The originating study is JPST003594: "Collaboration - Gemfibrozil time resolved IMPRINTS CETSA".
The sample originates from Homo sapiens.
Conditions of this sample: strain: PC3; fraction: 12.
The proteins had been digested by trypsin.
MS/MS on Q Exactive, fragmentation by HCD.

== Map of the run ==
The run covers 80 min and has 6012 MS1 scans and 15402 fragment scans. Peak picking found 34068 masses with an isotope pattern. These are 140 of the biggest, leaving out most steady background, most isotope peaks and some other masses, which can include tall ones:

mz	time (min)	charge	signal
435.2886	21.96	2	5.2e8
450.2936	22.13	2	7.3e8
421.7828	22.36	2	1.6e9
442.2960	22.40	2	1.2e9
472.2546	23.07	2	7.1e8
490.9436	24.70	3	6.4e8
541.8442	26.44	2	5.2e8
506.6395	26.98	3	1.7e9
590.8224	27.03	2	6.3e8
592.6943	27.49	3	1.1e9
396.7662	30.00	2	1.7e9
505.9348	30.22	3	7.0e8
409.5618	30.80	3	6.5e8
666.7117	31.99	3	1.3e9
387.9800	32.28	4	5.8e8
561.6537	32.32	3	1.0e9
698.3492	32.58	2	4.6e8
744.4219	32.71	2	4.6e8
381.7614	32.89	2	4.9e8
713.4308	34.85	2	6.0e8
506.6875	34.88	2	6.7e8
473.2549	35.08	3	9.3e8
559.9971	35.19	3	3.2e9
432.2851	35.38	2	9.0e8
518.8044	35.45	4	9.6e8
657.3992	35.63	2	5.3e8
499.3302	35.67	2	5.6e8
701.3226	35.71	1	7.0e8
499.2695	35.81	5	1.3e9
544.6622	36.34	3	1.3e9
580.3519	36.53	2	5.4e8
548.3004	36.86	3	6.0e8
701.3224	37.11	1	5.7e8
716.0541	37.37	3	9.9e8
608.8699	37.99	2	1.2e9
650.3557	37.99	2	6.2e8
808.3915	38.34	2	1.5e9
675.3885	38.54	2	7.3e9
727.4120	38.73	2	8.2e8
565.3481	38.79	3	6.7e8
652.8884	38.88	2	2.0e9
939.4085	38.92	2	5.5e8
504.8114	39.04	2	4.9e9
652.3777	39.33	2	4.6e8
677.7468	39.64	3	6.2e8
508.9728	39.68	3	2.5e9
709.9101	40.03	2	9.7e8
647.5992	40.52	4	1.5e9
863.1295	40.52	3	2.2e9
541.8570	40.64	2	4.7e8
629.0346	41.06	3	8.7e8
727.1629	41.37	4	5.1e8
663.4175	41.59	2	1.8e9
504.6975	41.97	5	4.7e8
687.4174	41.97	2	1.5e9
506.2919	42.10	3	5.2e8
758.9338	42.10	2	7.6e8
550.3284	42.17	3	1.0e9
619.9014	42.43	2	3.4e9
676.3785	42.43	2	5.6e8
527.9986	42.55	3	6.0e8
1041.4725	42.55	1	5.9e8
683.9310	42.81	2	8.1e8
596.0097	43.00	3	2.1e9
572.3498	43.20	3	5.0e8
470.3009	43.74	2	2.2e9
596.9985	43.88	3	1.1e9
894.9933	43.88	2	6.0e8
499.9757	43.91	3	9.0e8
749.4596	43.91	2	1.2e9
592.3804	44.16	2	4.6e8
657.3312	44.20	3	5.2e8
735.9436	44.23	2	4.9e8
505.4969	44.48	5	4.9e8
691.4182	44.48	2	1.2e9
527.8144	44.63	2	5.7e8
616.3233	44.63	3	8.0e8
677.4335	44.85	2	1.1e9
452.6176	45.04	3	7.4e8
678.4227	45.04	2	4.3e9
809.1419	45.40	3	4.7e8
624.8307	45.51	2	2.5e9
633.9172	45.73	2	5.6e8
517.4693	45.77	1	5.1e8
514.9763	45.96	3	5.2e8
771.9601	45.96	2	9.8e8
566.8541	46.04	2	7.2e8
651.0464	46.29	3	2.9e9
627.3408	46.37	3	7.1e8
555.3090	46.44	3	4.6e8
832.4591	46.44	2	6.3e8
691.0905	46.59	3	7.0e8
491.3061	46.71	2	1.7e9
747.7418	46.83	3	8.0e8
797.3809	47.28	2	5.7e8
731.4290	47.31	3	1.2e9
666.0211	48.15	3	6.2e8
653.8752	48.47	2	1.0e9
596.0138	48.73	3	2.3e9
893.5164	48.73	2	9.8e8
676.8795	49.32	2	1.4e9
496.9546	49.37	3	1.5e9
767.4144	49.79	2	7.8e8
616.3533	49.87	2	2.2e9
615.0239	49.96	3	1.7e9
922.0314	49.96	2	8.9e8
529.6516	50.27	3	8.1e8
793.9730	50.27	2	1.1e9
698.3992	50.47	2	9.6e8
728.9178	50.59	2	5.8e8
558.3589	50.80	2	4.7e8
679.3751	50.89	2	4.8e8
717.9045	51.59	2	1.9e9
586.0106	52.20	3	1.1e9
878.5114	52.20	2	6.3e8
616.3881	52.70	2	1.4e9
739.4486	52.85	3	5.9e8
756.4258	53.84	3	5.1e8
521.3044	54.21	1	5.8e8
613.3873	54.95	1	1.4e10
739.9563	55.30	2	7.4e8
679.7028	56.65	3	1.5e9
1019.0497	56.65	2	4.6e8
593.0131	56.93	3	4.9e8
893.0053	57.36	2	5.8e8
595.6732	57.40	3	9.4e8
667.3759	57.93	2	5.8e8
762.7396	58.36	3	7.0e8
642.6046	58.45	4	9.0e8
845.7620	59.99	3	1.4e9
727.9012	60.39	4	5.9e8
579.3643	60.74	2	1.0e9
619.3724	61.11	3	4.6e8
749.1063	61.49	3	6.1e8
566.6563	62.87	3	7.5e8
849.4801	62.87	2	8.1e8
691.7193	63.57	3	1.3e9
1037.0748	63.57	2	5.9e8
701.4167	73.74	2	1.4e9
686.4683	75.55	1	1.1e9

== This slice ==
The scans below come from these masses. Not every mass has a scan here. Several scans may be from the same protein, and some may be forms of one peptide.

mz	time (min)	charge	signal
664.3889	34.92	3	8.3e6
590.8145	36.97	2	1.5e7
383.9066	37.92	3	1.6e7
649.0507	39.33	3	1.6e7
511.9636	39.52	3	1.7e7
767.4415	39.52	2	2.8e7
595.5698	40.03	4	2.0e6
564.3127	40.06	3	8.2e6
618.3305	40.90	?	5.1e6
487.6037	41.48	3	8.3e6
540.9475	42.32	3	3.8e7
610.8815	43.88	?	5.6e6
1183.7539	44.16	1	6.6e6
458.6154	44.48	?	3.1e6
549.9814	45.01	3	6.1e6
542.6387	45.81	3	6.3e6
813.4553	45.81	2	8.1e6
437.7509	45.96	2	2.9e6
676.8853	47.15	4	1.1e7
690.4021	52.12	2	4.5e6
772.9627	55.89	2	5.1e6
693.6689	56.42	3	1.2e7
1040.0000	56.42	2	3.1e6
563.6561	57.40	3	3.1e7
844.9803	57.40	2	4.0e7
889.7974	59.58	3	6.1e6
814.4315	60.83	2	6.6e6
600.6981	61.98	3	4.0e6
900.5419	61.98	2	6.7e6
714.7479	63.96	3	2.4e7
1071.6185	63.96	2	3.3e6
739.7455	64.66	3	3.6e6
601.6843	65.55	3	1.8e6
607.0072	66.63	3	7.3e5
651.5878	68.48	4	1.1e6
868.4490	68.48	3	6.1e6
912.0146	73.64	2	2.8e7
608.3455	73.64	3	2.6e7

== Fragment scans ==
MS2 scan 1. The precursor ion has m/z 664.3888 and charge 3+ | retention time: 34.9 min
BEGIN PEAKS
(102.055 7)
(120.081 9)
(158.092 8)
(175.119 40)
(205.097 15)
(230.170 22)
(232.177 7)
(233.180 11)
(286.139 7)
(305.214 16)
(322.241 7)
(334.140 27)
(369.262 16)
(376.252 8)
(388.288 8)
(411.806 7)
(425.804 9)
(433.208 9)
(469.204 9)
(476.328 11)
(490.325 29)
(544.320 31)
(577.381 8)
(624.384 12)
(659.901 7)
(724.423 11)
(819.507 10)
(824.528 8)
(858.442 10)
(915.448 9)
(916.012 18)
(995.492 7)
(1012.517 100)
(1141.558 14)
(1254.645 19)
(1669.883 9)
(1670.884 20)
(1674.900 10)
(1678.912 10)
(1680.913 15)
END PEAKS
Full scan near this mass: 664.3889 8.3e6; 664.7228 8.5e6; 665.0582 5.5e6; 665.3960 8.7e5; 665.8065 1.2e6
Peptide call: [+304.2071]-K[+304.2071]LEPGGGAEAQAVR [almost certain]
Protein: Filamin-C (FLNC, Q14315)
Peak assignments: 102.055 is immonium E, 158.092 is y1-NH3, 175.119 is y1, 305.214 is whole tag, 369.262 is b1^2+, 425.804 is b2^2+, 469.204 is internal PGGGAE, 490.325 is b3^2+, 544.320 is y5, 624.384 is b7^2+, 659.901 is b8^2+, 724.423 is b9^2+, 858.442 is y9, 995.492 is y11-NH3, 1012.517 is y11, 1141.558 is y12, 1254.645 is y13

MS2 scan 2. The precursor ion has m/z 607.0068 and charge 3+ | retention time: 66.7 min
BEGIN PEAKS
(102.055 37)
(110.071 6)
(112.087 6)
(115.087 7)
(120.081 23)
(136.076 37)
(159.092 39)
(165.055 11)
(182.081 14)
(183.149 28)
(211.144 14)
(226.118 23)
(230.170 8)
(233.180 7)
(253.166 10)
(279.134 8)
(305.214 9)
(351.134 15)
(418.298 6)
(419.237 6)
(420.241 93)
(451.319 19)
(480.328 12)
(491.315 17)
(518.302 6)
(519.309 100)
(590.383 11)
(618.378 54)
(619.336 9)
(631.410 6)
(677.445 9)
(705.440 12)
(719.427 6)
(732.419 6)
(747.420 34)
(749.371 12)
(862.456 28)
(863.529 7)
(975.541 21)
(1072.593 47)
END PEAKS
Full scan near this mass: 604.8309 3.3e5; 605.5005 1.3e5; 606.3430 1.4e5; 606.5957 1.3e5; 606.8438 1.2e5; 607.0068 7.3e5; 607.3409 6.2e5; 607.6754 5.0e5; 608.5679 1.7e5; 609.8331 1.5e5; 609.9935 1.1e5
Peptide call: [+304.2071]-DVVEPLLRPQWY [almost certain]
Protein: Valine--tRNA ligase (VARS1, P26640)
Peak assignments: 102.055 is immonium E, 112.087 is immonium R-NH3, 136.076 is immonium Y, 159.092 is immonium W, 182.081 is y1, 183.149 is internal PL-CO, 211.144 is internal PL, 226.118 is internal PQ, 305.214 is whole tag, 420.241 is b1, 480.328 is internal PLLR, 491.315 is a2, 519.309 is b2, 590.383 is a3, 618.378 is b3, 705.440 is internal PLLRPQ, 719.427 is a4, 747.420 is b4, 749.371 is y5, 862.456 is y6, 975.541 is y7, 1072.593 is y8

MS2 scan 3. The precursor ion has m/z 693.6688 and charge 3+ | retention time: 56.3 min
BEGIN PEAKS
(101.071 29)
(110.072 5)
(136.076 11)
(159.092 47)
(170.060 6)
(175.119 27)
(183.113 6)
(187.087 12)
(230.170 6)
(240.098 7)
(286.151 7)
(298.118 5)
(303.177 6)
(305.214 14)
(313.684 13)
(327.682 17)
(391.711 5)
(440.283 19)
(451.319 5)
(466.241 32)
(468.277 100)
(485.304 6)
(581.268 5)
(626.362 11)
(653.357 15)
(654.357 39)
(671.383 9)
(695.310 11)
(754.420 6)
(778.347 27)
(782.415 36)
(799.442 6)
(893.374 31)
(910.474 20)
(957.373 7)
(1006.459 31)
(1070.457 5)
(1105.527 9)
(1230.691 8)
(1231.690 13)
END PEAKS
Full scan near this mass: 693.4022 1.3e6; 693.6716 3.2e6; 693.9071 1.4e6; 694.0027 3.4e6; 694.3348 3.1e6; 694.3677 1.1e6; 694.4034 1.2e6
Peptide call: [+304.2071]-YWQQVIDM[+15.9949]NDYQR [almost certain]
Protein: UDP-glucose 6-dehydrogenase (UGDH, O60701)
Peak assignments: 101.071 is immonium Q, 136.076 is immonium Y, 159.092 is immonium W, 175.119 is y1, 286.151 is y2-NH3, 303.177 is y2, 305.214 is whole tag, 440.283 is a1, 466.241 is y3, 468.277 is b1, 581.268 is y4, 626.362 is a2, 654.357 is b2, 695.310 is y5, 754.420 is a3, 778.347 is y6-CH4SO, 782.415 is b3, 893.374 is y7-CH4SO, 910.474 is b4, 957.373 is y7, 1006.459 is y8-CH4SO, 1070.457 is y8, 1105.527 is y9-CH4SO

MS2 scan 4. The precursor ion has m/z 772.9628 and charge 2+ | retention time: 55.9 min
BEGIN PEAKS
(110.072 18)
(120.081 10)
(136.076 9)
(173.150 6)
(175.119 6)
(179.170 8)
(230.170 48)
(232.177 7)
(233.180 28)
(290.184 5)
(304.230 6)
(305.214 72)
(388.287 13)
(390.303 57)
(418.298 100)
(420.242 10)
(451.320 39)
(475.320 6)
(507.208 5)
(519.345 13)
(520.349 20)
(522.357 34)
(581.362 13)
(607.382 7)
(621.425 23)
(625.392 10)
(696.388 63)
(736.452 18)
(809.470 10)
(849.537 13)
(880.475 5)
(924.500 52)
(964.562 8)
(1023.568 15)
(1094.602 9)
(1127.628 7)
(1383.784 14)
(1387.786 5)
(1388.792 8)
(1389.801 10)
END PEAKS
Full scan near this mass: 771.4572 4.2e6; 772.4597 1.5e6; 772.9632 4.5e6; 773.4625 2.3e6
Peptide call: [+304.2071]-LYDIDVAK[+304.2071] [almost certain]
Protein: Large ribosomal subunit protein uL23 (RPL23A, P62750)
Peak assignments: 136.076 is immonium Y, 305.214 is whole tag, 390.303 is a1, 418.298 is b1, 451.320 is y1, 507.208 is internal YDID, 522.357 is y2, 581.362 is b2, 621.425 is y3, 696.388 is b3, 736.452 is y4, 809.470 is b4, 849.537 is y5, 924.500 is b5, 964.562 is y6, 1023.568 is b6, 1094.602 is b7, 1127.628 is y7

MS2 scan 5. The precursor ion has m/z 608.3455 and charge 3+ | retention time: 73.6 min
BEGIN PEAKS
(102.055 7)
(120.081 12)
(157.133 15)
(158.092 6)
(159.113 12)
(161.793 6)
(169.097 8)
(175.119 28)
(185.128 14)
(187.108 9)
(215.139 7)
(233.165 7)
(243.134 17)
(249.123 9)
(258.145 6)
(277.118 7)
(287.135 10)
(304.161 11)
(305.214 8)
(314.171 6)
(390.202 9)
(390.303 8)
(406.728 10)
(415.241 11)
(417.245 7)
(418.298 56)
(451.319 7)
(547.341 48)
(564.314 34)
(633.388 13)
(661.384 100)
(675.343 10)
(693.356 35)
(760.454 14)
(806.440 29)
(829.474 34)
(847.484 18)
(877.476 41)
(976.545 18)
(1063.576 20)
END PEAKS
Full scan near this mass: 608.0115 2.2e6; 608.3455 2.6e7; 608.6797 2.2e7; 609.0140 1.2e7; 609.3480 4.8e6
Peptide call: [+304.2071]-LENVSVALEFLER [almost certain]
Protein: Filamin-C (FLNC, Q14315)
Peak assignments: 102.055 is immonium E, 120.081 is immonium F, 157.133 is internal AL-CO, 158.092 is y1-NH3, 159.113 is internal VS-CO, 169.097 is internal VS-H2O, 175.119 is y1, 185.128 is internal AL, 187.108 is internal VS, 215.139 is internal LE-CO, 243.134 is internal LE, 249.123 is internal EF-CO, 258.145 is internal SVA, 277.118 is internal EF, 287.135 is y2-NH3, 304.161 is y2, 305.214 is whole tag, 314.171 is internal ALE, 390.202 is internal LEF, 390.303 is a1, 417.245 is y3, 418.298 is b1, 547.341 is b2, 564.314 is y4, 633.388 is a3, 661.384 is b3, 675.343 is y5-H2O, 693.356 is y5, 760.454 is b4, 806.440 is y6, 829.474 is b5-H2O, 847.484 is b5, 877.476 is y7, 976.545 is y8, 1063.576 is y9

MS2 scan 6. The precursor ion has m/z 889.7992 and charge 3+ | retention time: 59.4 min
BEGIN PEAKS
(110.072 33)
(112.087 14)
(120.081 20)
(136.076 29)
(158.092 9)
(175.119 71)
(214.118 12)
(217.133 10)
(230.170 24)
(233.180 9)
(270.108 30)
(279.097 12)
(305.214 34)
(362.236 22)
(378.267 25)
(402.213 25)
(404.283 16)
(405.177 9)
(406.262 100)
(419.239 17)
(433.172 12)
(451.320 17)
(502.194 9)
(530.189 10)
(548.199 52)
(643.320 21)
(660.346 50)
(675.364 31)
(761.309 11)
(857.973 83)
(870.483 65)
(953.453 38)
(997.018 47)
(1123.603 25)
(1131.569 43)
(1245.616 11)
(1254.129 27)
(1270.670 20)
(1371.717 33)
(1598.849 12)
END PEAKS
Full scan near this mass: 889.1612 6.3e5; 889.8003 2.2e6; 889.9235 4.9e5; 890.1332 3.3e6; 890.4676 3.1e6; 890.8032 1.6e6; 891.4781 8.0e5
Peptide call: [+304.2071]-TPGDYDVNITFGGRPIPGSPFR [highly likely]
Protein: Filamin-C (FLNC, Q14315)
Peak assignments: 112.087 is immonium R-NH3, 120.081 is immonium F, 136.076 is immonium Y, 158.092 is y1-NH3, 175.119 is y1, 214.118 is internal VN, 270.108 is internal PGD, 279.097 is internal DY, 305.214 is whole tag, 378.267 is a1, 402.213 is y3-NH3, 406.262 is b1, 419.239 is y3, 433.172 is internal PGDY, 548.199 is internal PGDYD, 643.320 is y6-NH3, 660.346 is y6, 675.364 is b4, 857.973 is y16^2+, 870.483 is y8, 953.453 is b6, 997.018 is y18^2+, 1123.603 is y11-NH3, 1131.569 is y21^2+, 1270.670 is y12-NH3, 1371.717 is y13-NH3, 1598.849 is y15-NH3

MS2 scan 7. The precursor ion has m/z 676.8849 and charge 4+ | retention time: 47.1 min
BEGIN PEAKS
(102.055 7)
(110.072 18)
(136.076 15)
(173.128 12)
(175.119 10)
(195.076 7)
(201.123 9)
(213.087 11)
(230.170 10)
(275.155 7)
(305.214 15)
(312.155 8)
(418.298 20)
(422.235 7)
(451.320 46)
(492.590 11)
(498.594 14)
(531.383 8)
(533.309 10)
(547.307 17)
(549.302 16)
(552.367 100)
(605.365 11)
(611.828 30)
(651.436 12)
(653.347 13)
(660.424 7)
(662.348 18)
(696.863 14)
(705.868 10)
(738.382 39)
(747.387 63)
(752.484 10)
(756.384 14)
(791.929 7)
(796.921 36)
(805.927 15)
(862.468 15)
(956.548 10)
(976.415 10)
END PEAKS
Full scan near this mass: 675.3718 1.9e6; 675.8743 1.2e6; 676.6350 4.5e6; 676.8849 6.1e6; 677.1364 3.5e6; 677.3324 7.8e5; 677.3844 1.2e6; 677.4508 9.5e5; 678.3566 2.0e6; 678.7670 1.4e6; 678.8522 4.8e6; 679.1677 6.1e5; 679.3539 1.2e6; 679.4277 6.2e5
Peptide call: [+304.2071]-LSGGHSLHETSTVLVETVTK[+304.2071] selected as M+1 [almost certain]
Protein: Filamin-C (FLNC, Q14315)
Peak assignments: 102.055 is immonium E, 110.072 is immonium H, 173.128 is internal SL-CO, 201.123 is internal SL, 305.214 is whole tag, 418.298 is b1, 422.235 is b6^2+, 451.320 is y1, 547.307 is b8^2+, 552.367 is y2, 611.828 is b9^2+, 651.436 is y3, 653.347 is b10-H2O^2+, 662.348 is b10^2+, 696.863 is b11-H2O^2+, 705.868 is b11^2+, 747.387 is b12-H2O^2+, 752.484 is y4, 796.921 is b13-H2O^2+, 805.927 is b13^2+, 862.468 is b14^2+, 956.548 is b7

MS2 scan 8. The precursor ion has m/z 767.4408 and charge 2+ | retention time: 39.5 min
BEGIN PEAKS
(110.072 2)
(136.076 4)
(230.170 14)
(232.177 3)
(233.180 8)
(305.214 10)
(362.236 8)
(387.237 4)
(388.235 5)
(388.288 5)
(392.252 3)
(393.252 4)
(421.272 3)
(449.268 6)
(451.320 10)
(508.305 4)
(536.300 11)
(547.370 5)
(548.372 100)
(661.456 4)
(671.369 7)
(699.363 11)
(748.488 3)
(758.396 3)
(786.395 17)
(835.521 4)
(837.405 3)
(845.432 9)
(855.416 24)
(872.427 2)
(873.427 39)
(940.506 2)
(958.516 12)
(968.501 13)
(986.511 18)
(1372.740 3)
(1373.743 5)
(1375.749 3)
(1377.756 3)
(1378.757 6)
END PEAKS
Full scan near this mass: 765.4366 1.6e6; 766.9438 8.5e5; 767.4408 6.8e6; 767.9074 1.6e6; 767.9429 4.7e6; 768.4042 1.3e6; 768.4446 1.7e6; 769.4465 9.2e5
Peptide call: [+304.2071]-GSSYSSIPK[+304.2071] [almost certain]
Protein: Filamin-C (FLNC, Q14315)
Peak assignments: 136.076 is immonium Y, 305.214 is whole tag, 362.236 is b1, 421.272 is a2, 449.268 is b2, 451.320 is y1, 508.305 is a3, 536.300 is b3, 548.372 is y2, 661.456 is y3, 671.369 is a4, 699.363 is b4, 748.488 is y4, 758.396 is a5, 786.395 is b5, 835.521 is y5, 845.432 is a6, 855.416 is b6-H2O, 873.427 is b6, 958.516 is a7, 968.501 is b7-H2O, 986.511 is b7

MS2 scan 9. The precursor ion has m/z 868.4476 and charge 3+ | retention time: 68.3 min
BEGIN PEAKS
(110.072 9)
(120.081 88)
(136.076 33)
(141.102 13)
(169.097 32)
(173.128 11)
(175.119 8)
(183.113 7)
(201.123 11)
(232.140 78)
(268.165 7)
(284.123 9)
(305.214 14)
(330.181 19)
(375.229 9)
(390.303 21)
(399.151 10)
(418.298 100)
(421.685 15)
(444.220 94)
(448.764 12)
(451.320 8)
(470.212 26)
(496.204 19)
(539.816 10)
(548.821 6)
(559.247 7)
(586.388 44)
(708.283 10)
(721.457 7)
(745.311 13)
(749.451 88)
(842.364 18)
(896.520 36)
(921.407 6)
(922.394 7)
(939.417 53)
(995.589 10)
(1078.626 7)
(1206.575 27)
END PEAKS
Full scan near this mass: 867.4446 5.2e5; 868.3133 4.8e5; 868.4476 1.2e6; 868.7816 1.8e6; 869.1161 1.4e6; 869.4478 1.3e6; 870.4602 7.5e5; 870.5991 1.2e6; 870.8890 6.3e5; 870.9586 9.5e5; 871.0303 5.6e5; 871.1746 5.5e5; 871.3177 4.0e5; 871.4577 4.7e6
Peptide call: [+304.2071]-IPAYFVTVSDPAVPPGEDPDGR [almost certain]
Protein: Valine--tRNA ligase (VARS1, P26640)
Peak assignments: 120.081 is immonium F, 136.076 is immonium Y, 141.102 is internal PA-CO, 169.097 is internal PA, 173.128 is internal VT-CO, 175.119 is y1, 183.113 is internal VT-H2O, 201.123 is internal VT, 232.140 is y2, 268.165 is internal PAV, 284.123 is internal DPA, 305.214 is whole tag, 390.303 is a1, 399.151 is internal PGED, 418.298 is b1, 421.685 is y8^2+, 444.220 is y4, 470.212 is y9^2+, 496.204 is internal PPGED, 559.247 is y5, 586.388 is b3, 721.457 is a4, 745.311 is y7, 749.451 is b4, 842.364 is y8, 896.520 is b5, 921.407 is y9-H2O, 922.394 is y9-NH3, 939.417 is y9, 995.589 is b6, 1078.626 is b7-H2O, 1206.575 is y12

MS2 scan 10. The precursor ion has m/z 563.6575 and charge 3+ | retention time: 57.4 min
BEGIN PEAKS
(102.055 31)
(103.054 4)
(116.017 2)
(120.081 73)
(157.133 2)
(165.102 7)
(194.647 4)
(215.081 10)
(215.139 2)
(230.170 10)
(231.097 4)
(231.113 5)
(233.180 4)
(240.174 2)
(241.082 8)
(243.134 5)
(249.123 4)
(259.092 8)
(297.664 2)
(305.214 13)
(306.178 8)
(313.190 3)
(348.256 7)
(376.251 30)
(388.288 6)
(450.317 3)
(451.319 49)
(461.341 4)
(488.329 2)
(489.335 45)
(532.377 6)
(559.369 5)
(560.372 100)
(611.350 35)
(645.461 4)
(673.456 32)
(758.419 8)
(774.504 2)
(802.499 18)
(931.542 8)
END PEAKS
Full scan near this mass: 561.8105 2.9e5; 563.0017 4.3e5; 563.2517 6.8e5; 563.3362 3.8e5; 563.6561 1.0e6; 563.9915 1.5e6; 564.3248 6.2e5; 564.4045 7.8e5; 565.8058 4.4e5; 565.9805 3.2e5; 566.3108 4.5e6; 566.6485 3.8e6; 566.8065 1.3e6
Peptide call: [+304.2071]-ALAIEEFC[+57.0215]K[+304.2071] [almost certain]
Protein: Palmitoyl-protein thioesterase ABHD10, mitochondrial (ABHD10, Q9NUJ1)
Peak assignments: 102.055 is immonium E, 120.081 is immonium F, 215.139 is internal IE-CO, 231.097 is internal EE-CO, 241.082 is internal EE-H2O, 243.134 is internal IE, 259.092 is internal EE, 297.664 is y2-NH3^2+, 305.214 is whole tag, 306.178 is y2^2+, 348.256 is a1, 376.251 is b1, 451.319 is y1, 461.341 is a2, 489.335 is b2, 532.377 is a3, 560.372 is b3, 611.350 is y2, 645.461 is a4, 673.456 is b4, 758.419 is y3, 774.504 is a5, 802.499 is b5, 931.542 is b6

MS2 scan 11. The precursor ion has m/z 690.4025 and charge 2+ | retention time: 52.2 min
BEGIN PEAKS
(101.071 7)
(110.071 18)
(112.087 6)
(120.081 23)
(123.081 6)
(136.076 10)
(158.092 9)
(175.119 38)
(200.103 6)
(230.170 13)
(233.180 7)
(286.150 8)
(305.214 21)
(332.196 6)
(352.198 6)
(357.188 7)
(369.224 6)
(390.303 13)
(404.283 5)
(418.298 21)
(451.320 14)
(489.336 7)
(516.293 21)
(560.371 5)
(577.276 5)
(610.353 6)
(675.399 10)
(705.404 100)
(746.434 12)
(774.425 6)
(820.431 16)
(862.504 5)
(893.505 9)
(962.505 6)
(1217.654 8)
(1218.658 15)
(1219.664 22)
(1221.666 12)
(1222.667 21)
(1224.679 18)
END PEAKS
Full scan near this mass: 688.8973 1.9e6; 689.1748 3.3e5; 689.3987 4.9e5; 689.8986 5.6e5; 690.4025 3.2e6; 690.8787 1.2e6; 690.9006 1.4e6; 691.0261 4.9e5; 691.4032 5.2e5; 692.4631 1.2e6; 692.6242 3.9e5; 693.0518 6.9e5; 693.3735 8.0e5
Peptide call: [+304.2071]-LAAN[+0.9840]AFLAQR [almost certain]
Protein: UDP-glucose 6-dehydrogenase (UGDH, O60701)
Peak assignments: 101.071 is immonium Q, 112.087 is immonium R-NH3, 120.081 is immonium F, 158.092 is y1-NH3, 175.119 is y1, 200.103 is internal AQ, 286.150 is y2-NH3, 305.214 is whole tag, 332.196 is internal AFL, 357.188 is y3-NH3, 390.303 is a1, 418.298 is b1, 489.336 is b2, 560.371 is b3, 675.399 is b4, 705.404 is y6, 746.434 is b5, 820.431 is y7, 893.505 is b6, 962.505 is y9

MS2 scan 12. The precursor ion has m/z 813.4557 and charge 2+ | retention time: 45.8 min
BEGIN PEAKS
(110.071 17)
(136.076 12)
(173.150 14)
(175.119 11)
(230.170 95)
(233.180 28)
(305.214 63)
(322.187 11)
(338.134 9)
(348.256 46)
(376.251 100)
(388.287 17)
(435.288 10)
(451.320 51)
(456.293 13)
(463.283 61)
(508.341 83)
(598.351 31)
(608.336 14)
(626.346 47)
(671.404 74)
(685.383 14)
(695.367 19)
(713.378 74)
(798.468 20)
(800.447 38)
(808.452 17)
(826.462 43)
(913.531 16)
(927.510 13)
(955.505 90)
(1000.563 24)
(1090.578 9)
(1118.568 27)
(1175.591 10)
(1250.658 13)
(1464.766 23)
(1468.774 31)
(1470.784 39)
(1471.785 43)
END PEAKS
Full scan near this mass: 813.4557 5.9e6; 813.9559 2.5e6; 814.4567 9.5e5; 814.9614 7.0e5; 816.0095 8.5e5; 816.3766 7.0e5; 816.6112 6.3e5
Peptide call: [+304.2071]-ASYSLEYGK[+304.2071] [almost certain]
Protein: Adenine phosphoribosyltransferase (APRT, P07741)
Peak assignments: 136.076 is immonium Y, 305.214 is whole tag, 338.134 is internal SYS, 348.256 is a1, 376.251 is b1, 435.288 is a2, 451.320 is y1, 463.283 is b2, 508.341 is y2, 598.351 is a3, 608.336 is b3-H2O, 626.346 is b3, 671.404 is y3, 685.383 is a4, 695.367 is b4-H2O, 713.378 is b4, 798.468 is a5, 800.447 is y4, 808.452 is b5-H2O, 826.462 is b5, 913.531 is y5, 927.510 is a6, 955.505 is b6, 1000.563 is y6, 1090.578 is a7, 1118.568 is b7, 1175.591 is b8, 1250.658 is y8

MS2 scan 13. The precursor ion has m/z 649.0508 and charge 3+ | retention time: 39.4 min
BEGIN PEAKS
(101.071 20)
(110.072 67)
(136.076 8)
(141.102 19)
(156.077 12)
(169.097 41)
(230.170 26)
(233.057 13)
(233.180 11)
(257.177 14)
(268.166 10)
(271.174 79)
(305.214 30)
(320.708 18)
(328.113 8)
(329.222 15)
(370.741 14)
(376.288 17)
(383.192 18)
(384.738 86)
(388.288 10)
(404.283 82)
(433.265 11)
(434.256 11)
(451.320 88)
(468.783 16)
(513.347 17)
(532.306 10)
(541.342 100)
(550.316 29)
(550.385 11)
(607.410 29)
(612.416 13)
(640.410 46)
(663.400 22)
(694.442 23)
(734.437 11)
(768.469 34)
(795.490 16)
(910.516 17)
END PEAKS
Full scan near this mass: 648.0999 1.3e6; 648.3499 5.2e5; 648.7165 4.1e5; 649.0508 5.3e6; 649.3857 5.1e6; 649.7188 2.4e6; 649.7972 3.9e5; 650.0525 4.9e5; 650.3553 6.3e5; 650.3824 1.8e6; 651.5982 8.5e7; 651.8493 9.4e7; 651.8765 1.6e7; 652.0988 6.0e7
Peptide call: [+304.2071]-VHVQPAVDTSGVK[+304.2071] [almost certain]
Protein: Filamin-C (FLNC, Q14315)
Peak assignments: 101.071 is immonium Q, 110.072 is immonium H, 141.102 is internal PA-CO, 169.097 is internal PA, 268.166 is internal PAV, 271.174 is b2^2+, 305.214 is whole tag, 320.708 is b3^2+, 376.288 is a1, 383.192 is internal PAVD, 384.738 is b4^2+, 404.283 is b1, 433.265 is b5^2+, 451.320 is y1, 468.783 is b6^2+, 513.347 is a2, 532.306 is y8-NH3^2+, 541.342 is b2, 550.385 is y2, 607.410 is y3, 612.416 is a3, 640.410 is b3, 694.442 is y4, 768.469 is b4, 795.490 is y5, 910.516 is y6

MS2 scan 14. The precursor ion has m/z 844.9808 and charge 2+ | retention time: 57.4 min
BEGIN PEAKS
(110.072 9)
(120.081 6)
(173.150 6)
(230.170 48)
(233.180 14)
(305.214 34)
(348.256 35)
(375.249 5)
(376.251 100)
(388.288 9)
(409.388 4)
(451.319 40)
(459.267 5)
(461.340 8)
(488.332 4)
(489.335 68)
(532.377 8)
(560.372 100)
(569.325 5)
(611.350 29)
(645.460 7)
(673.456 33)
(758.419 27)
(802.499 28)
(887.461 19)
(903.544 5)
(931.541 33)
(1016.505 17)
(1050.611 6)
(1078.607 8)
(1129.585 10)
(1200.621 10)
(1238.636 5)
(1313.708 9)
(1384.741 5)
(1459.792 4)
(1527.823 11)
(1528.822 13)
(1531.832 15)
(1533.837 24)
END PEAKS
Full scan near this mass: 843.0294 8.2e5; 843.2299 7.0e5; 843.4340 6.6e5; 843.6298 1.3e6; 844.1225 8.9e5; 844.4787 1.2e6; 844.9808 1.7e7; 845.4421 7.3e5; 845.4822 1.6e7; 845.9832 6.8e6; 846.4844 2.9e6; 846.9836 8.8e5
Same neutral mass as scan 10, at another charge and at about the same time. The peaks in common include scan 10's b2, b3, b4, b5, b6, y1, y2 and y3.
Peptide call: [+304.2071]-ALAIEEFC[+57.0215]K[+304.2071] [almost certain]
Protein: Palmitoyl-protein thioesterase ABHD10, mitochondrial (ABHD10, Q9NUJ1)
Peak assignments: 120.081 is immonium F, 305.214 is whole tag, 348.256 is a1, 376.251 is b1, 451.319 is y1, 461.340 is a2, 489.335 is b2, 532.377 is a3, 560.372 is b3, 611.350 is y2, 645.460 is a4, 673.456 is b4, 758.419 is y3, 802.499 is b5, 887.461 is y4, 903.544 is a6, 931.541 is b6, 1016.505 is y5, 1050.611 is a7, 1078.607 is b7, 1129.585 is y6, 1200.621 is y7, 1238.636 is b8, 1313.708 is y8

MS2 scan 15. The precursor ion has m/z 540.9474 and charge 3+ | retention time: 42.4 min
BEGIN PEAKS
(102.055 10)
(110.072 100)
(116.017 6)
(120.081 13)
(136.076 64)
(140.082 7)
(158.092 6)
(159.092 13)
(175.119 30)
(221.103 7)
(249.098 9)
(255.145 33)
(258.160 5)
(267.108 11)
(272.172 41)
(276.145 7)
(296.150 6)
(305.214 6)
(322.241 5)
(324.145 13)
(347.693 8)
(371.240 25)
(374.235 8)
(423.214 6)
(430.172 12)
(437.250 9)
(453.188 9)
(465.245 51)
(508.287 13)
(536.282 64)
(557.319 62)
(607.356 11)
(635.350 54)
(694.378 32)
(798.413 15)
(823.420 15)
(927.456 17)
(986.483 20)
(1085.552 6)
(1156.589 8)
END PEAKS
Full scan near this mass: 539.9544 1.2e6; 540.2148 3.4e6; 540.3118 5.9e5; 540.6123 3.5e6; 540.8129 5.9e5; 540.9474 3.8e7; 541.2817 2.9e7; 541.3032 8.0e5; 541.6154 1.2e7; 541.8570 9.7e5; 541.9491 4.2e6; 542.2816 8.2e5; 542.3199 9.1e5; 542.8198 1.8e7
Peptide call: [+304.2071]-C[+57.0215]AVYEHWVPR [almost certain]
Protein: UDP-glucose 6-dehydrogenase (UGDH, O60701)
Peak assignments: 102.055 is immonium E, 110.072 is immonium H, 136.076 is immonium Y, 158.092 is y1-NH3, 159.092 is immonium W, 175.119 is y1, 249.098 is internal EH-H2O, 255.145 is y2-NH3, 267.108 is internal EH, 272.172 is y2, 296.150 is internal HW-CO, 305.214 is whole tag, 324.145 is internal HW, 347.693 is y5^2+, 371.240 is y3, 423.214 is internal HWV, 430.172 is internal YEH, 437.250 is a1, 453.188 is internal EHW, 465.245 is b1, 508.287 is a2, 536.282 is b2, 557.319 is y4, 607.356 is a3, 635.350 is b3, 694.378 is y5, 798.413 is b4, 823.420 is y6, 927.456 is b5, 986.483 is y7, 1085.552 is y8, 1156.589 is y9

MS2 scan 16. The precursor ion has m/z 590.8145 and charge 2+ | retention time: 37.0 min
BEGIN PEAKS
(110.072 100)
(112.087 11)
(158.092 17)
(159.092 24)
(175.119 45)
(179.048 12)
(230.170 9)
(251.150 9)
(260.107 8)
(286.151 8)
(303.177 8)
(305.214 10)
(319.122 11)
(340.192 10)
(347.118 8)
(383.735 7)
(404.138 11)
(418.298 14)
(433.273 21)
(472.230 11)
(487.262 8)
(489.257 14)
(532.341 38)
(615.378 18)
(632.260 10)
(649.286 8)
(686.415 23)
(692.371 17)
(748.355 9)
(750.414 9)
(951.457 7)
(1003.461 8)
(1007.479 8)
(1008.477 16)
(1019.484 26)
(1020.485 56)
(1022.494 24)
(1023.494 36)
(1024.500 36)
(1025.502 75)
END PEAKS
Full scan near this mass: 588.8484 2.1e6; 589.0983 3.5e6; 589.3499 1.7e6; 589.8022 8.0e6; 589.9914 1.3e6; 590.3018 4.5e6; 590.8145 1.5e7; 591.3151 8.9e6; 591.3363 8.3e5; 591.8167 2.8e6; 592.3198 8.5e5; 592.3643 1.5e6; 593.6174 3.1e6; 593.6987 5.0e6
Peptide call: [+304.2071]-QVC[+57.0215]WGAR [almost certain]
Protein: Cytochrome c oxidase assembly factor 6 homolog (COA6, Q5JTJ3)
Peak assignments: 112.087 is immonium R-NH3, 158.092 is y1-NH3, 159.092 is immonium W, 175.119 is y1, 286.151 is y3-NH3, 303.177 is y3, 305.214 is whole tag, 404.138 is internal C[+57.0215]WG, 433.273 is b1, 472.230 is y4-NH3, 489.257 is y4, 532.341 is b2, 632.260 is y5-NH3, 649.286 is y5, 692.371 is b3, 748.355 is y6

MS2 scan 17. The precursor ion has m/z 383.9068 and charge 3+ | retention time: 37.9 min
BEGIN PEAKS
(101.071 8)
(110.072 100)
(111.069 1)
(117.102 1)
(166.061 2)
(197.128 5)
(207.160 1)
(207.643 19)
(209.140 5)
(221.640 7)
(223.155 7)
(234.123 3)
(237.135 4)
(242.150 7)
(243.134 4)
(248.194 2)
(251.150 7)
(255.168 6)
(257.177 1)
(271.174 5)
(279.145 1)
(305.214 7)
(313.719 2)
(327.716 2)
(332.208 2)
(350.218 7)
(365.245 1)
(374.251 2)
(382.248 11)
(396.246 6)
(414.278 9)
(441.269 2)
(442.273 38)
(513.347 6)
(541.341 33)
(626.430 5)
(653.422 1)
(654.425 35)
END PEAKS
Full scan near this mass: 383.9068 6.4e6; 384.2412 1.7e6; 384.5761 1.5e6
Peptide call: [+304.2071]-HVLHVQL [about even]
Protein: Delta(3,5)-Delta(2,4)-dienoyl-CoA isomerase, mitochondrial (ECH1, Q13011), if the peptide is right
Peak assignments: 101.071 is immonium Q, 110.072 is immonium H, 209.140 is internal HV-CO, 221.640 is b1^2+, 223.155 is internal LH-CO, 237.135 is internal HV, 242.150 is y2-H2O, 243.134 is y2-NH3, 251.150 is internal LH, 271.174 is b2^2+, 305.214 is whole tag, 327.716 is b3^2+, 350.218 is internal VLH, 396.246 is b4^2+, 414.278 is a1, 442.273 is b1, 513.347 is a2, 541.341 is b2, 626.430 is a3, 654.425 is b3

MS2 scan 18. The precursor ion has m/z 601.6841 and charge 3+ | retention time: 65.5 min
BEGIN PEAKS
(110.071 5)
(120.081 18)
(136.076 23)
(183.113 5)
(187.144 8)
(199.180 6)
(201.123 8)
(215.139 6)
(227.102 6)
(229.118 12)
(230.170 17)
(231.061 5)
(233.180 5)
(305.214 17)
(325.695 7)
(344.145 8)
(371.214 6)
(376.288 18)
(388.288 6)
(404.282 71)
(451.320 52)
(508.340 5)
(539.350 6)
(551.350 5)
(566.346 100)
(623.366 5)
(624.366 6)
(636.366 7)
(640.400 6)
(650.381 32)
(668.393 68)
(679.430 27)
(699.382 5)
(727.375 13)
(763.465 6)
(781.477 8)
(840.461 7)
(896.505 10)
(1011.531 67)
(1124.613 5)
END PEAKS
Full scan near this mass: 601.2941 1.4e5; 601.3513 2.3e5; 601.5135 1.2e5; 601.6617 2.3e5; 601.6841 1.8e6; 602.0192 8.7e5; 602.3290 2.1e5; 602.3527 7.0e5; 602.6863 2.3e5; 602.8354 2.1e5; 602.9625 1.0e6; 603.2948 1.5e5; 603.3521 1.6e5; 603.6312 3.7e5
Peptide call: [+304.2071]-VYTIDDLIDK[+304.2071] [almost certain]
Protein: Palmitoyl-protein thioesterase ABHD10, mitochondrial (ABHD10, Q9NUJ1)
Peak assignments: 136.076 is immonium Y, 187.144 is internal TI-CO, 201.123 is internal ID-CO, 215.139 is internal TI, 229.118 is internal ID, 231.061 is internal DD, 305.214 is whole tag, 344.145 is internal IDD, 376.288 is a1, 404.282 is b1, 451.320 is y1, 539.350 is a2, 566.346 is y2, 640.400 is a3, 650.381 is b3-H2O, 668.393 is b3, 679.430 is y3, 763.465 is b4-H2O, 781.477 is b4, 896.505 is b5, 1011.531 is b6, 1124.613 is b7

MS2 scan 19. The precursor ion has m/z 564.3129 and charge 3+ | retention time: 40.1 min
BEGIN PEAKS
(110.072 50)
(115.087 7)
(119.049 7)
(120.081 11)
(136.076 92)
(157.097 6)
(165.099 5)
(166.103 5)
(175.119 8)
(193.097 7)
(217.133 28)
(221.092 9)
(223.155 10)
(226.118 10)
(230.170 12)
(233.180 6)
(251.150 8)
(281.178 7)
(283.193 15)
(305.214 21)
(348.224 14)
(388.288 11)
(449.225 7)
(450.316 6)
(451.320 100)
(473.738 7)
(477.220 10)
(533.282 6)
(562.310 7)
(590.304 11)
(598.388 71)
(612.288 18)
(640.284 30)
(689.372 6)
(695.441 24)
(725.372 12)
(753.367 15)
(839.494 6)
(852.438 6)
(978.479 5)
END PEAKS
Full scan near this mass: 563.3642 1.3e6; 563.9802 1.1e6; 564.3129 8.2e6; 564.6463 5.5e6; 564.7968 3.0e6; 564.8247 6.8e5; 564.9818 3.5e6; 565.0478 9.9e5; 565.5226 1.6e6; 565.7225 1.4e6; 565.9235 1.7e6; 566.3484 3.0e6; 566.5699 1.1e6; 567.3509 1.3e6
Peptide call: YGGPQHIVGSPFK[+304.2071] [almost certain]
Protein: Filamin-C (FLNC, Q14315)
Peak assignments: 110.072 is immonium H, 120.081 is immonium F, 136.076 is immonium Y, 157.097 is internal VG, 193.097 is a2, 221.092 is b2, 223.155 is internal HI-CO, 226.118 is internal PQ, 251.150 is internal HI, 305.214 is whole tag, 348.224 is y3^2+, 451.320 is y1, 598.388 is y2, 612.288 is a6, 640.284 is b6, 695.441 is y3, 725.372 is a7, 753.367 is b7, 839.494 is y5, 852.438 is b8, 978.479 is b10-H2O

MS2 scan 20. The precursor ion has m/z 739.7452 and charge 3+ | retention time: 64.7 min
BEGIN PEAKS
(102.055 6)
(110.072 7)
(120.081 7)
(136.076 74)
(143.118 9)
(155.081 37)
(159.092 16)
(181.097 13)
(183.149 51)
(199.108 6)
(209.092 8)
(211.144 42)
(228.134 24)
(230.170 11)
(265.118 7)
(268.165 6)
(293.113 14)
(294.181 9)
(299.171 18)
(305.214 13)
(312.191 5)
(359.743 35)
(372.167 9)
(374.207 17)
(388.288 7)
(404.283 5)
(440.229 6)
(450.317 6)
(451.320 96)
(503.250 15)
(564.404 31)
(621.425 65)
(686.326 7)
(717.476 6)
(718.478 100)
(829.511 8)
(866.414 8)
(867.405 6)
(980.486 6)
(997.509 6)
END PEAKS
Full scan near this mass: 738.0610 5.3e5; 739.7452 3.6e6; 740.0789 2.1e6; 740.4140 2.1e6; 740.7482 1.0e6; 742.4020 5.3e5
Peptide call: INAWNSPTLPIYEPGLK[+304.2071] [almost certain]
Protein: UDP-glucose 6-dehydrogenase (UGDH, O60701)
Peak assignments: 102.055 is immonium E, 136.076 is immonium Y, 155.081 is internal PG, 159.092 is immonium W, 181.097 is internal PT-H2O, 183.149 is internal LP-CO, 199.108 is internal PT, 211.144 is internal LP, 228.134 is b2, 265.118 is internal YE-CO, 268.165 is internal PGL, 293.113 is internal YE, 294.181 is internal PTL-H2O, 299.171 is b3, 305.214 is whole tag, 312.191 is internal PTL, 359.743 is y4^2+, 372.167 is internal NAW, 374.207 is internal PIY, 451.320 is y1, 503.250 is internal PIYE, 564.404 is y2, 621.425 is y3, 686.326 is b6, 718.478 is y4, 829.511 is y5-H2O, 866.414 is b8-H2O, 867.405 is b8-NH3, 980.486 is b9-NH3, 997.509 is b9

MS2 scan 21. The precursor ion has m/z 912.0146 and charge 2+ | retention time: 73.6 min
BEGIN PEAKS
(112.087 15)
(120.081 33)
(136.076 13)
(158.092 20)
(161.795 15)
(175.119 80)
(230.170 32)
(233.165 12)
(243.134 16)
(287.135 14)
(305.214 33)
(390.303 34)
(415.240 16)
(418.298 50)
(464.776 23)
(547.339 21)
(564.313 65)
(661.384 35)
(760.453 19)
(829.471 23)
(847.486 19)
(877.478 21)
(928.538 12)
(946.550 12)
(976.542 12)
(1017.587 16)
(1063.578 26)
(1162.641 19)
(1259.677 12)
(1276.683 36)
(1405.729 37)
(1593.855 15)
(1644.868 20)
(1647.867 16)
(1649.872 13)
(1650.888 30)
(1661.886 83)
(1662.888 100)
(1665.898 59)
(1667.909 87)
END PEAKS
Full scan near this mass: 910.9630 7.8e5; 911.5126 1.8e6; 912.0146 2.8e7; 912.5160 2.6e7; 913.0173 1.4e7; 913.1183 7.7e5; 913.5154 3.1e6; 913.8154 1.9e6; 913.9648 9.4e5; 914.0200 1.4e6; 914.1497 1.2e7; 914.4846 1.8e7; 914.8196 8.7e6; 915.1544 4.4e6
Same neutral mass as scan 5, at another charge and at about the same time. Recurring here: scan 5's b3, b4, b5, y1, y4, y7, y8 and y9.
Peptide call: [+304.2071]-LENVSVALEFLER [almost certain]
Protein: Filamin-C (FLNC, Q14315)
Peak assignments: 112.087 is immonium R-NH3, 120.081 is immonium F, 158.092 is y1-NH3, 175.119 is y1, 243.134 is internal LE, 287.135 is y2-NH3, 305.214 is whole tag, 390.303 is a1, 418.298 is b1, 547.339 is b2, 564.313 is y4, 661.384 is b3, 760.453 is b4, 829.471 is b5-H2O, 847.486 is b5, 877.478 is y7, 928.538 is b6-H2O, 946.550 is b6, 976.542 is y8, 1017.587 is b7, 1063.578 is y9, 1162.641 is y10, 1276.683 is y11, 1405.729 is y12

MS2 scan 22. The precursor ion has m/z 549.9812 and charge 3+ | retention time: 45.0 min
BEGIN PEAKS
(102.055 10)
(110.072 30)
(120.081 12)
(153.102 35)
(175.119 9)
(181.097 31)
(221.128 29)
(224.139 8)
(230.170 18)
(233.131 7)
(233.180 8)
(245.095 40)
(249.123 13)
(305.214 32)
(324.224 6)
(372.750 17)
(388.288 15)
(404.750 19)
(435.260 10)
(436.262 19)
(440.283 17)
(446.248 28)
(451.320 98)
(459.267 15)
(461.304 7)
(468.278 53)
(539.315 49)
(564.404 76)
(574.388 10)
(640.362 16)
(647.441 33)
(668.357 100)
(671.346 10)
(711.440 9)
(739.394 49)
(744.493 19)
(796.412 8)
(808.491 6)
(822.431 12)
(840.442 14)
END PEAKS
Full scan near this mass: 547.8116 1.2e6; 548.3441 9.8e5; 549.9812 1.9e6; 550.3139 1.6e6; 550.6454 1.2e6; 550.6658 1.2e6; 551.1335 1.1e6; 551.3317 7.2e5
Peptide call: [+304.2071]-YAEATPM[+15.9949]LK[+304.2071] [almost certain]
Protein: CYFIP-related Rac1 interactor B (CYRIB, Q9NUQ9) (or a close relative)
Peak assignments: 102.055 is immonium E, 245.095 is internal PM[+15.9949], 305.214 is whole tag, 372.750 is y4-CH4SO^2+, 404.750 is y4^2+, 440.283 is a1, 451.320 is y1, 468.278 is b1, 539.315 is b2, 564.404 is y2, 640.362 is a3, 647.441 is y3-CH4SO, 668.357 is b3, 711.440 is y3, 739.394 is b4, 744.493 is y4-CH4SO, 808.491 is y4, 822.431 is b5-H2O, 840.442 is b5

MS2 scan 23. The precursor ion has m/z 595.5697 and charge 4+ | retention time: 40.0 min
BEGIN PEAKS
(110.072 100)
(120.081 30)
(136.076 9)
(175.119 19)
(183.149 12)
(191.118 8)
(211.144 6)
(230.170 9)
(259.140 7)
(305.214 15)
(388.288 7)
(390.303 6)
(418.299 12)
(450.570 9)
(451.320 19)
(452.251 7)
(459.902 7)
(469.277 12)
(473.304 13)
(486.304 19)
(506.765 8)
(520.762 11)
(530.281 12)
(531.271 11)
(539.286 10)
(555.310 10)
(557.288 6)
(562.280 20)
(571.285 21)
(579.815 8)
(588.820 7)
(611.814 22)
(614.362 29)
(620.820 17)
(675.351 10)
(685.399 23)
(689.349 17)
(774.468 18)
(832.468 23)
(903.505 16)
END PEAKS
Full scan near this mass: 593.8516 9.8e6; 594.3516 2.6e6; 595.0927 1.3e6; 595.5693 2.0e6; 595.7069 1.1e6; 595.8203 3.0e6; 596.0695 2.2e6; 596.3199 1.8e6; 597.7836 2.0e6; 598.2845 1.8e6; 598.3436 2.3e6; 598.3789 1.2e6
Peptide call: [+304.2071]-PAM[+15.9949]EGPHTVHVAFAGAPITR [almost certain]
Protein: Filamin-C (FLNC, Q14315)
Peak assignments: 110.072 is immonium H, 120.081 is immonium F, 175.119 is y1, 183.149 is internal PI-CO, 211.144 is internal PI, 259.140 is y2-NH3, 305.214 is whole tag, 459.902 is b10^3+, 469.277 is y4-NH3, 473.304 is b2, 486.304 is y4, 520.762 is b7^2+, 562.280 is b8-H2O^2+, 571.285 is b8^2+, 611.814 is b9-H2O^2+, 614.362 is y6, 620.820 is b9^2+, 685.399 is y7, 689.349 is b10^2+, 832.468 is y8, 903.505 is y9

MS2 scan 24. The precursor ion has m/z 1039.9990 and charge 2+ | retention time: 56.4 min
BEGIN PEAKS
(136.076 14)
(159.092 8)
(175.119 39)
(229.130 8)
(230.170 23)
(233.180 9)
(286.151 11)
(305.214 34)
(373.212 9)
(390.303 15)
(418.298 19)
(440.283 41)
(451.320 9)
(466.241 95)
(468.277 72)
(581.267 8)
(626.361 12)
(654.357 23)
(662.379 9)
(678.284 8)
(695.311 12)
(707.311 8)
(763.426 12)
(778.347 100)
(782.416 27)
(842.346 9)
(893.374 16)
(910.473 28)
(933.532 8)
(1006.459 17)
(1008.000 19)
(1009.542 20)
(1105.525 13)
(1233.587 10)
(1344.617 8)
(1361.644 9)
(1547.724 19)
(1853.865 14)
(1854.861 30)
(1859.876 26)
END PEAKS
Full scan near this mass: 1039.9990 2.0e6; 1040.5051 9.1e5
The same neutral mass as scan 3, in a different charge state and at about the same time. Shared peaks include scan 3's b1, b2, b3, b4, y1, y3, y4 and y5.
Peptide call: [+304.2071]-YWQQVIDM[+15.9949]NDYQR [almost certain]
Protein: UDP-glucose 6-dehydrogenase (UGDH, O60701)
Peak assignments: 136.076 is immonium Y, 159.092 is immonium W, 175.119 is y1, 286.151 is y2-NH3, 305.214 is whole tag, 440.283 is a1, 466.241 is y3, 468.277 is b1, 581.267 is y4, 626.361 is a2, 654.357 is b2, 678.284 is y5-NH3, 695.311 is y5, 778.347 is y6-CH4SO, 782.416 is b3, 842.346 is y6, 893.374 is y7-CH4SO, 910.473 is b4, 1006.459 is y8-CH4SO, 1008.000 is parent-CH4SO^2+, 1009.542 is b5, 1105.525 is y9-CH4SO, 1233.587 is y10-CH4SO, 1361.644 is y11-CH4SO, 1547.724 is y12-CH4SO

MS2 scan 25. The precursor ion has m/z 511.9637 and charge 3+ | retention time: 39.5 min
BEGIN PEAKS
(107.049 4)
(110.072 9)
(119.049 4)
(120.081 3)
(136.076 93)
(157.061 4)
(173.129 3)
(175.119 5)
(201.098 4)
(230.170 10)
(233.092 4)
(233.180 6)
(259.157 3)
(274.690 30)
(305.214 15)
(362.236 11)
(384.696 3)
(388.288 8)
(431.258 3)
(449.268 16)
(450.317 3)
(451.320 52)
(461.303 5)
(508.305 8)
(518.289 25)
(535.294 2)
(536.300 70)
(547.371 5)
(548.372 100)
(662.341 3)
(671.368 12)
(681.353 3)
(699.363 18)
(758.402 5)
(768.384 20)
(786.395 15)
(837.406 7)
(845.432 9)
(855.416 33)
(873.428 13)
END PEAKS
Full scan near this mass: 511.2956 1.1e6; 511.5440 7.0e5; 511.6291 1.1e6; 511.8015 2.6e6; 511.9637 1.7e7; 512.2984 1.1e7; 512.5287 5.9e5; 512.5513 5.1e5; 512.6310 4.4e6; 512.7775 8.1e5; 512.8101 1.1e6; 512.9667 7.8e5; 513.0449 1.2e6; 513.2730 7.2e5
The same neutral mass as scan 8, at another charge and at about the same time. The peaks in common include scan 8's b1, b2, b3, b4, b5, b6, y1 and y2.
Peptide call: [+304.2071]-GSSYSSIPK[+304.2071] [almost certain]
Protein: Filamin-C (FLNC, Q14315)
Peak assignments: 136.076 is immonium Y, 274.690 is y2^2+, 305.214 is whole tag, 362.236 is b1, 431.258 is b2-H2O, 449.268 is b2, 451.320 is y1, 508.305 is a3, 518.289 is b3-H2O, 536.300 is b3, 548.372 is y2, 671.368 is a4, 681.353 is b4-H2O, 699.363 is b4, 758.402 is a5, 768.384 is b5-H2O, 786.395 is b5, 845.432 is a6, 855.416 is b6-H2O, 873.428 is b6

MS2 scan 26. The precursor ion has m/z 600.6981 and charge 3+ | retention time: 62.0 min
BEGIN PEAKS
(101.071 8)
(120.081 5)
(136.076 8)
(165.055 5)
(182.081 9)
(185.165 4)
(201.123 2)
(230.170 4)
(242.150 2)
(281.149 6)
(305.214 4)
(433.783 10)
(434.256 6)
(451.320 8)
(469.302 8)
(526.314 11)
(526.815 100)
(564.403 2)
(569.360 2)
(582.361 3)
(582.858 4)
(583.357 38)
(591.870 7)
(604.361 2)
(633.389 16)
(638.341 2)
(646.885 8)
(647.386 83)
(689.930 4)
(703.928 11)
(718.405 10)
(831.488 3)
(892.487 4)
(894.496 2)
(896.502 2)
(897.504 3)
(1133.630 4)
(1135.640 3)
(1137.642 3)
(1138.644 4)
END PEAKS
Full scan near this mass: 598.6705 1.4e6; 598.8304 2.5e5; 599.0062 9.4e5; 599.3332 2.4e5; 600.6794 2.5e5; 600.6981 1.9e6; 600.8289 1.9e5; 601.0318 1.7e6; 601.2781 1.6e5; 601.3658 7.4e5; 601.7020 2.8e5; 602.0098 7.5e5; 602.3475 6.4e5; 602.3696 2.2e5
Peptide call: [+304.2071]-EK[+304.2071]ADIQLLVY [almost certain]
Protein: Palmitoyl-protein thioesterase ABHD10, mitochondrial (ABHD10, Q9NUJ1)
Peak assignments: 101.071 is immonium Q, 136.076 is immonium Y, 182.081 is y1, 242.150 is internal IQ, 281.149 is y2, 305.214 is whole tag, 433.783 is b2^2+, 434.256 is b1, 469.302 is b3^2+, 526.815 is b4^2+, 583.357 is b5^2+, 647.386 is b6^2+, 703.928 is b7^2+

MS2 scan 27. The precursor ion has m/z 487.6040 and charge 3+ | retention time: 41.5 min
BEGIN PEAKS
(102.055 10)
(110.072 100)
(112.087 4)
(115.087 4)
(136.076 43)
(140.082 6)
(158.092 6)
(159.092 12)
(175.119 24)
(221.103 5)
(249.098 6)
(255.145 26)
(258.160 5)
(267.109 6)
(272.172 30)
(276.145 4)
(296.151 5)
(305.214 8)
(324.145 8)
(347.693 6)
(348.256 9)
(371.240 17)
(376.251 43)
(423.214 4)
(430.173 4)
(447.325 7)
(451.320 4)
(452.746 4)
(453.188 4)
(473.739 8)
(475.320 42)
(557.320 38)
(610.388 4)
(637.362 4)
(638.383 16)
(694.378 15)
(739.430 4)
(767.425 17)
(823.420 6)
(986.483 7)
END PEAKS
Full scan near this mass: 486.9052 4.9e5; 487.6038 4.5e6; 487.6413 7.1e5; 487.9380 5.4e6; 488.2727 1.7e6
Relative to scan 15, the neutral mass is about 160.03 Da lighter. The peaks in common include scan 15's y1, y2, y3, y4, y5, y5^2+, y6 and y7. Shifted by that mass: that scan's b2 to 376.251 (b1 here), b3 to 475.320 (b2 here), b4 to 638.383 (b3 here), b5 to 767.425 (b4 here).
Peptide call: [+304.2071]-AVYEHWVPR [almost certain]
Protein: UDP-glucose 6-dehydrogenase (UGDH, O60701)
Peak assignments: 102.055 is immonium E, 110.072 is immonium H, 112.087 is immonium R-NH3, 136.076 is immonium Y, 158.092 is y1-NH3, 159.092 is immonium W, 175.119 is y1, 249.098 is internal EH-H2O, 255.145 is y2-NH3, 267.109 is internal EH, 272.172 is y2, 296.151 is internal HW-CO, 305.214 is whole tag, 324.145 is internal HW, 347.693 is y5^2+, 348.256 is a1, 371.240 is y3, 376.251 is b1, 423.214 is internal HWV, 430.173 is internal YEH, 447.325 is a2, 452.746 is b5^2+, 453.188 is internal EHW, 475.320 is b2, 557.320 is y4, 610.388 is a3, 638.383 is b3, 694.378 is y5, 739.430 is a4, 767.425 is b4, 823.420 is y6, 986.483 is y7

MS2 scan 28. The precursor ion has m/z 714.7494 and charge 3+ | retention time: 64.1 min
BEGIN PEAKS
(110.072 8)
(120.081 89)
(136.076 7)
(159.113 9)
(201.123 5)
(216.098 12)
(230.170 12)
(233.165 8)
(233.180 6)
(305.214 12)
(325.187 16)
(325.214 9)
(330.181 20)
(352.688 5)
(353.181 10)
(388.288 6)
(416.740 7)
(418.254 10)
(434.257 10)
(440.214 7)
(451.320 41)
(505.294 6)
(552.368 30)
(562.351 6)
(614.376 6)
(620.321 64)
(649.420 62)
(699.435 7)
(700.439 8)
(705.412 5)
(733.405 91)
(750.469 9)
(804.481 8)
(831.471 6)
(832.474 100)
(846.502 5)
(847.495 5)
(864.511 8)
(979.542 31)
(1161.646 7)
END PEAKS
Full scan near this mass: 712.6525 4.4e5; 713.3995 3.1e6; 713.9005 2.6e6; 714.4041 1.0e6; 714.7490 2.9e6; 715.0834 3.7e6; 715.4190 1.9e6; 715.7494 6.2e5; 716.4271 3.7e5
Peptide call: [+304.2071]-EADLVFISVNTPTK[+304.2071] [almost certain]
Protein: UDP-glucose 6-dehydrogenase (UGDH, O60701)
Peak assignments: 120.081 is immonium F, 201.123 is internal IS, 216.098 is internal NT, 305.214 is whole tag, 325.214 is y3^2+, 434.257 is b1, 451.320 is y1, 505.294 is b2, 552.368 is y2, 620.321 is b3, 649.420 is y3, 705.412 is a4, 733.405 is b4, 750.469 is y4, 804.481 is a5, 832.474 is b5, 846.502 is y5-H2O, 864.511 is y5, 979.542 is b6, 1161.646 is b8-H2O

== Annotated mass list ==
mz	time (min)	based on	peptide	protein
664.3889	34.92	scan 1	[+304.2071]-K[+304.2071]LEPGGGAEAQAVR	FLNC
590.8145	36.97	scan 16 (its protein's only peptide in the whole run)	[+304.2071]-QVC[+57.0215]WGAR	COA6 (rests on one peptide)
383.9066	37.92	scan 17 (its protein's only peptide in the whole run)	[+304.2071]-HVLHVQL (only a guess)	ECH1, if the peptide is right (rests on one peptide)
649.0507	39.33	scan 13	[+304.2071]-VHVQPAVDTSGVK[+304.2071]	FLNC
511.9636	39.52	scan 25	[+304.2071]-GSSYSSIPK[+304.2071]	FLNC
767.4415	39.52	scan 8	[+304.2071]-GSSYSSIPK[+304.2071]	FLNC
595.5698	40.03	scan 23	[+304.2071]-PAM[+15.9949]EGPHTVHVAFAGAPITR	FLNC
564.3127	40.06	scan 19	YGGPQHIVGSPFK[+304.2071]	FLNC
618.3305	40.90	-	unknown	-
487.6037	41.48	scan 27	[+304.2071]-AVYEHWVPR	UGDH
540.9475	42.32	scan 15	[+304.2071]-C[+57.0215]AVYEHWVPR	UGDH
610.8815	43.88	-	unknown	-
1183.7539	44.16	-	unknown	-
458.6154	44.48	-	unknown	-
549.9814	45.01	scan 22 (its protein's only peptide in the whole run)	[+304.2071]-YAEATPM[+15.9949]LK[+304.2071]	CYRIB (or a close relative) (rests on one peptide)
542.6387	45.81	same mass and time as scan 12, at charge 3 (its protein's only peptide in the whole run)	[+304.2071]-ASYSLEYGK[+304.2071]	APRT (rests on one peptide)
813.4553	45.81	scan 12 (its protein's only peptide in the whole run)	[+304.2071]-ASYSLEYGK[+304.2071]	APRT (rests on one peptide)
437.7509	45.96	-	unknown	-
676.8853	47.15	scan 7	[+304.2071]-LSGGHSLHETSTVLVETVTK[+304.2071] selected as M+1	FLNC
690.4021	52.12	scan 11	[+304.2071]-LAAN[+0.9840]AFLAQR	UGDH
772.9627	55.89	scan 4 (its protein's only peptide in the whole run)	[+304.2071]-LYDIDVAK[+304.2071]	RPL23A (rests on one peptide)
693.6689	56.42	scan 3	[+304.2071]-YWQQVIDM[+15.9949]NDYQR	UGDH
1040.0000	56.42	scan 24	[+304.2071]-YWQQVIDM[+15.9949]NDYQR	UGDH
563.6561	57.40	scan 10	[+304.2071]-ALAIEEFC[+57.0215]K[+304.2071]	ABHD10
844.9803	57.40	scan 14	[+304.2071]-ALAIEEFC[+57.0215]K[+304.2071]	ABHD10
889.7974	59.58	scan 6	[+304.2071]-TPGDYDVNITFGGRPIPGSPFR	FLNC
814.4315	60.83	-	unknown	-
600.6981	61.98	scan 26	[+304.2071]-EK[+304.2071]ADIQLLVY	ABHD10
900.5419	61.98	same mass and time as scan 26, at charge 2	[+304.2071]-EK[+304.2071]ADIQLLVY	ABHD10
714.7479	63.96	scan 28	[+304.2071]-EADLVFISVNTPTK[+304.2071]	UGDH
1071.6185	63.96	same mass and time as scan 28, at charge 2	[+304.2071]-EADLVFISVNTPTK[+304.2071]	UGDH
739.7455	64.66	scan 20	INAWNSPTLPIYEPGLK[+304.2071]	UGDH
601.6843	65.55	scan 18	[+304.2071]-VYTIDDLIDK[+304.2071]	ABHD10
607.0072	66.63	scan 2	[+304.2071]-DVVEPLLRPQWY	VARS1
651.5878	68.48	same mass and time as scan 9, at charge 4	[+304.2071]-IPAYFVTVSDPAVPPGEDPDGR	VARS1
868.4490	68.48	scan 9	[+304.2071]-IPAYFVTVSDPAVPPGEDPDGR	VARS1
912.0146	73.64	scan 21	[+304.2071]-LENVSVALEFLER	FLNC
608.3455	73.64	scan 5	[+304.2071]-LENVSVALEFLER	FLNC

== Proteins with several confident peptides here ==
- Scans 1, 5, 6, 7, 8, 13, 19, 21, 23 and 25: 8 peptides of Filamin-C (FLNC, Q14315). These scans cover residues 97-109, 442-461, 1014-1027, 1242-1254, 1413-1434, 2577-2589, 2597-2616 and 2622-2630 of its 2725 residues.
- Scans 2 and 9: 2 peptides of Valine--tRNA ligase (VARS1, P26640). These scans cover residues 668-679 and 731-752 of its 1264 residues.
- Scans 3, 11, 15, 20, 24, 27 and 28: 6 peptides of UDP-glucose 6-dehydrogenase (UGDH, O60701). These scans cover residues 42-58, 81-94, 196-205, 221-230 and 299-311 of its 494 residues.
- Scans 10, 14, 18 and 26: 3 peptides of Palmitoyl-protein thioesterase ABHD10, mitochondrial (ABHD10, Q9NUJ1). These scans cover residues 93-101 and 283-300 of its 306 residues.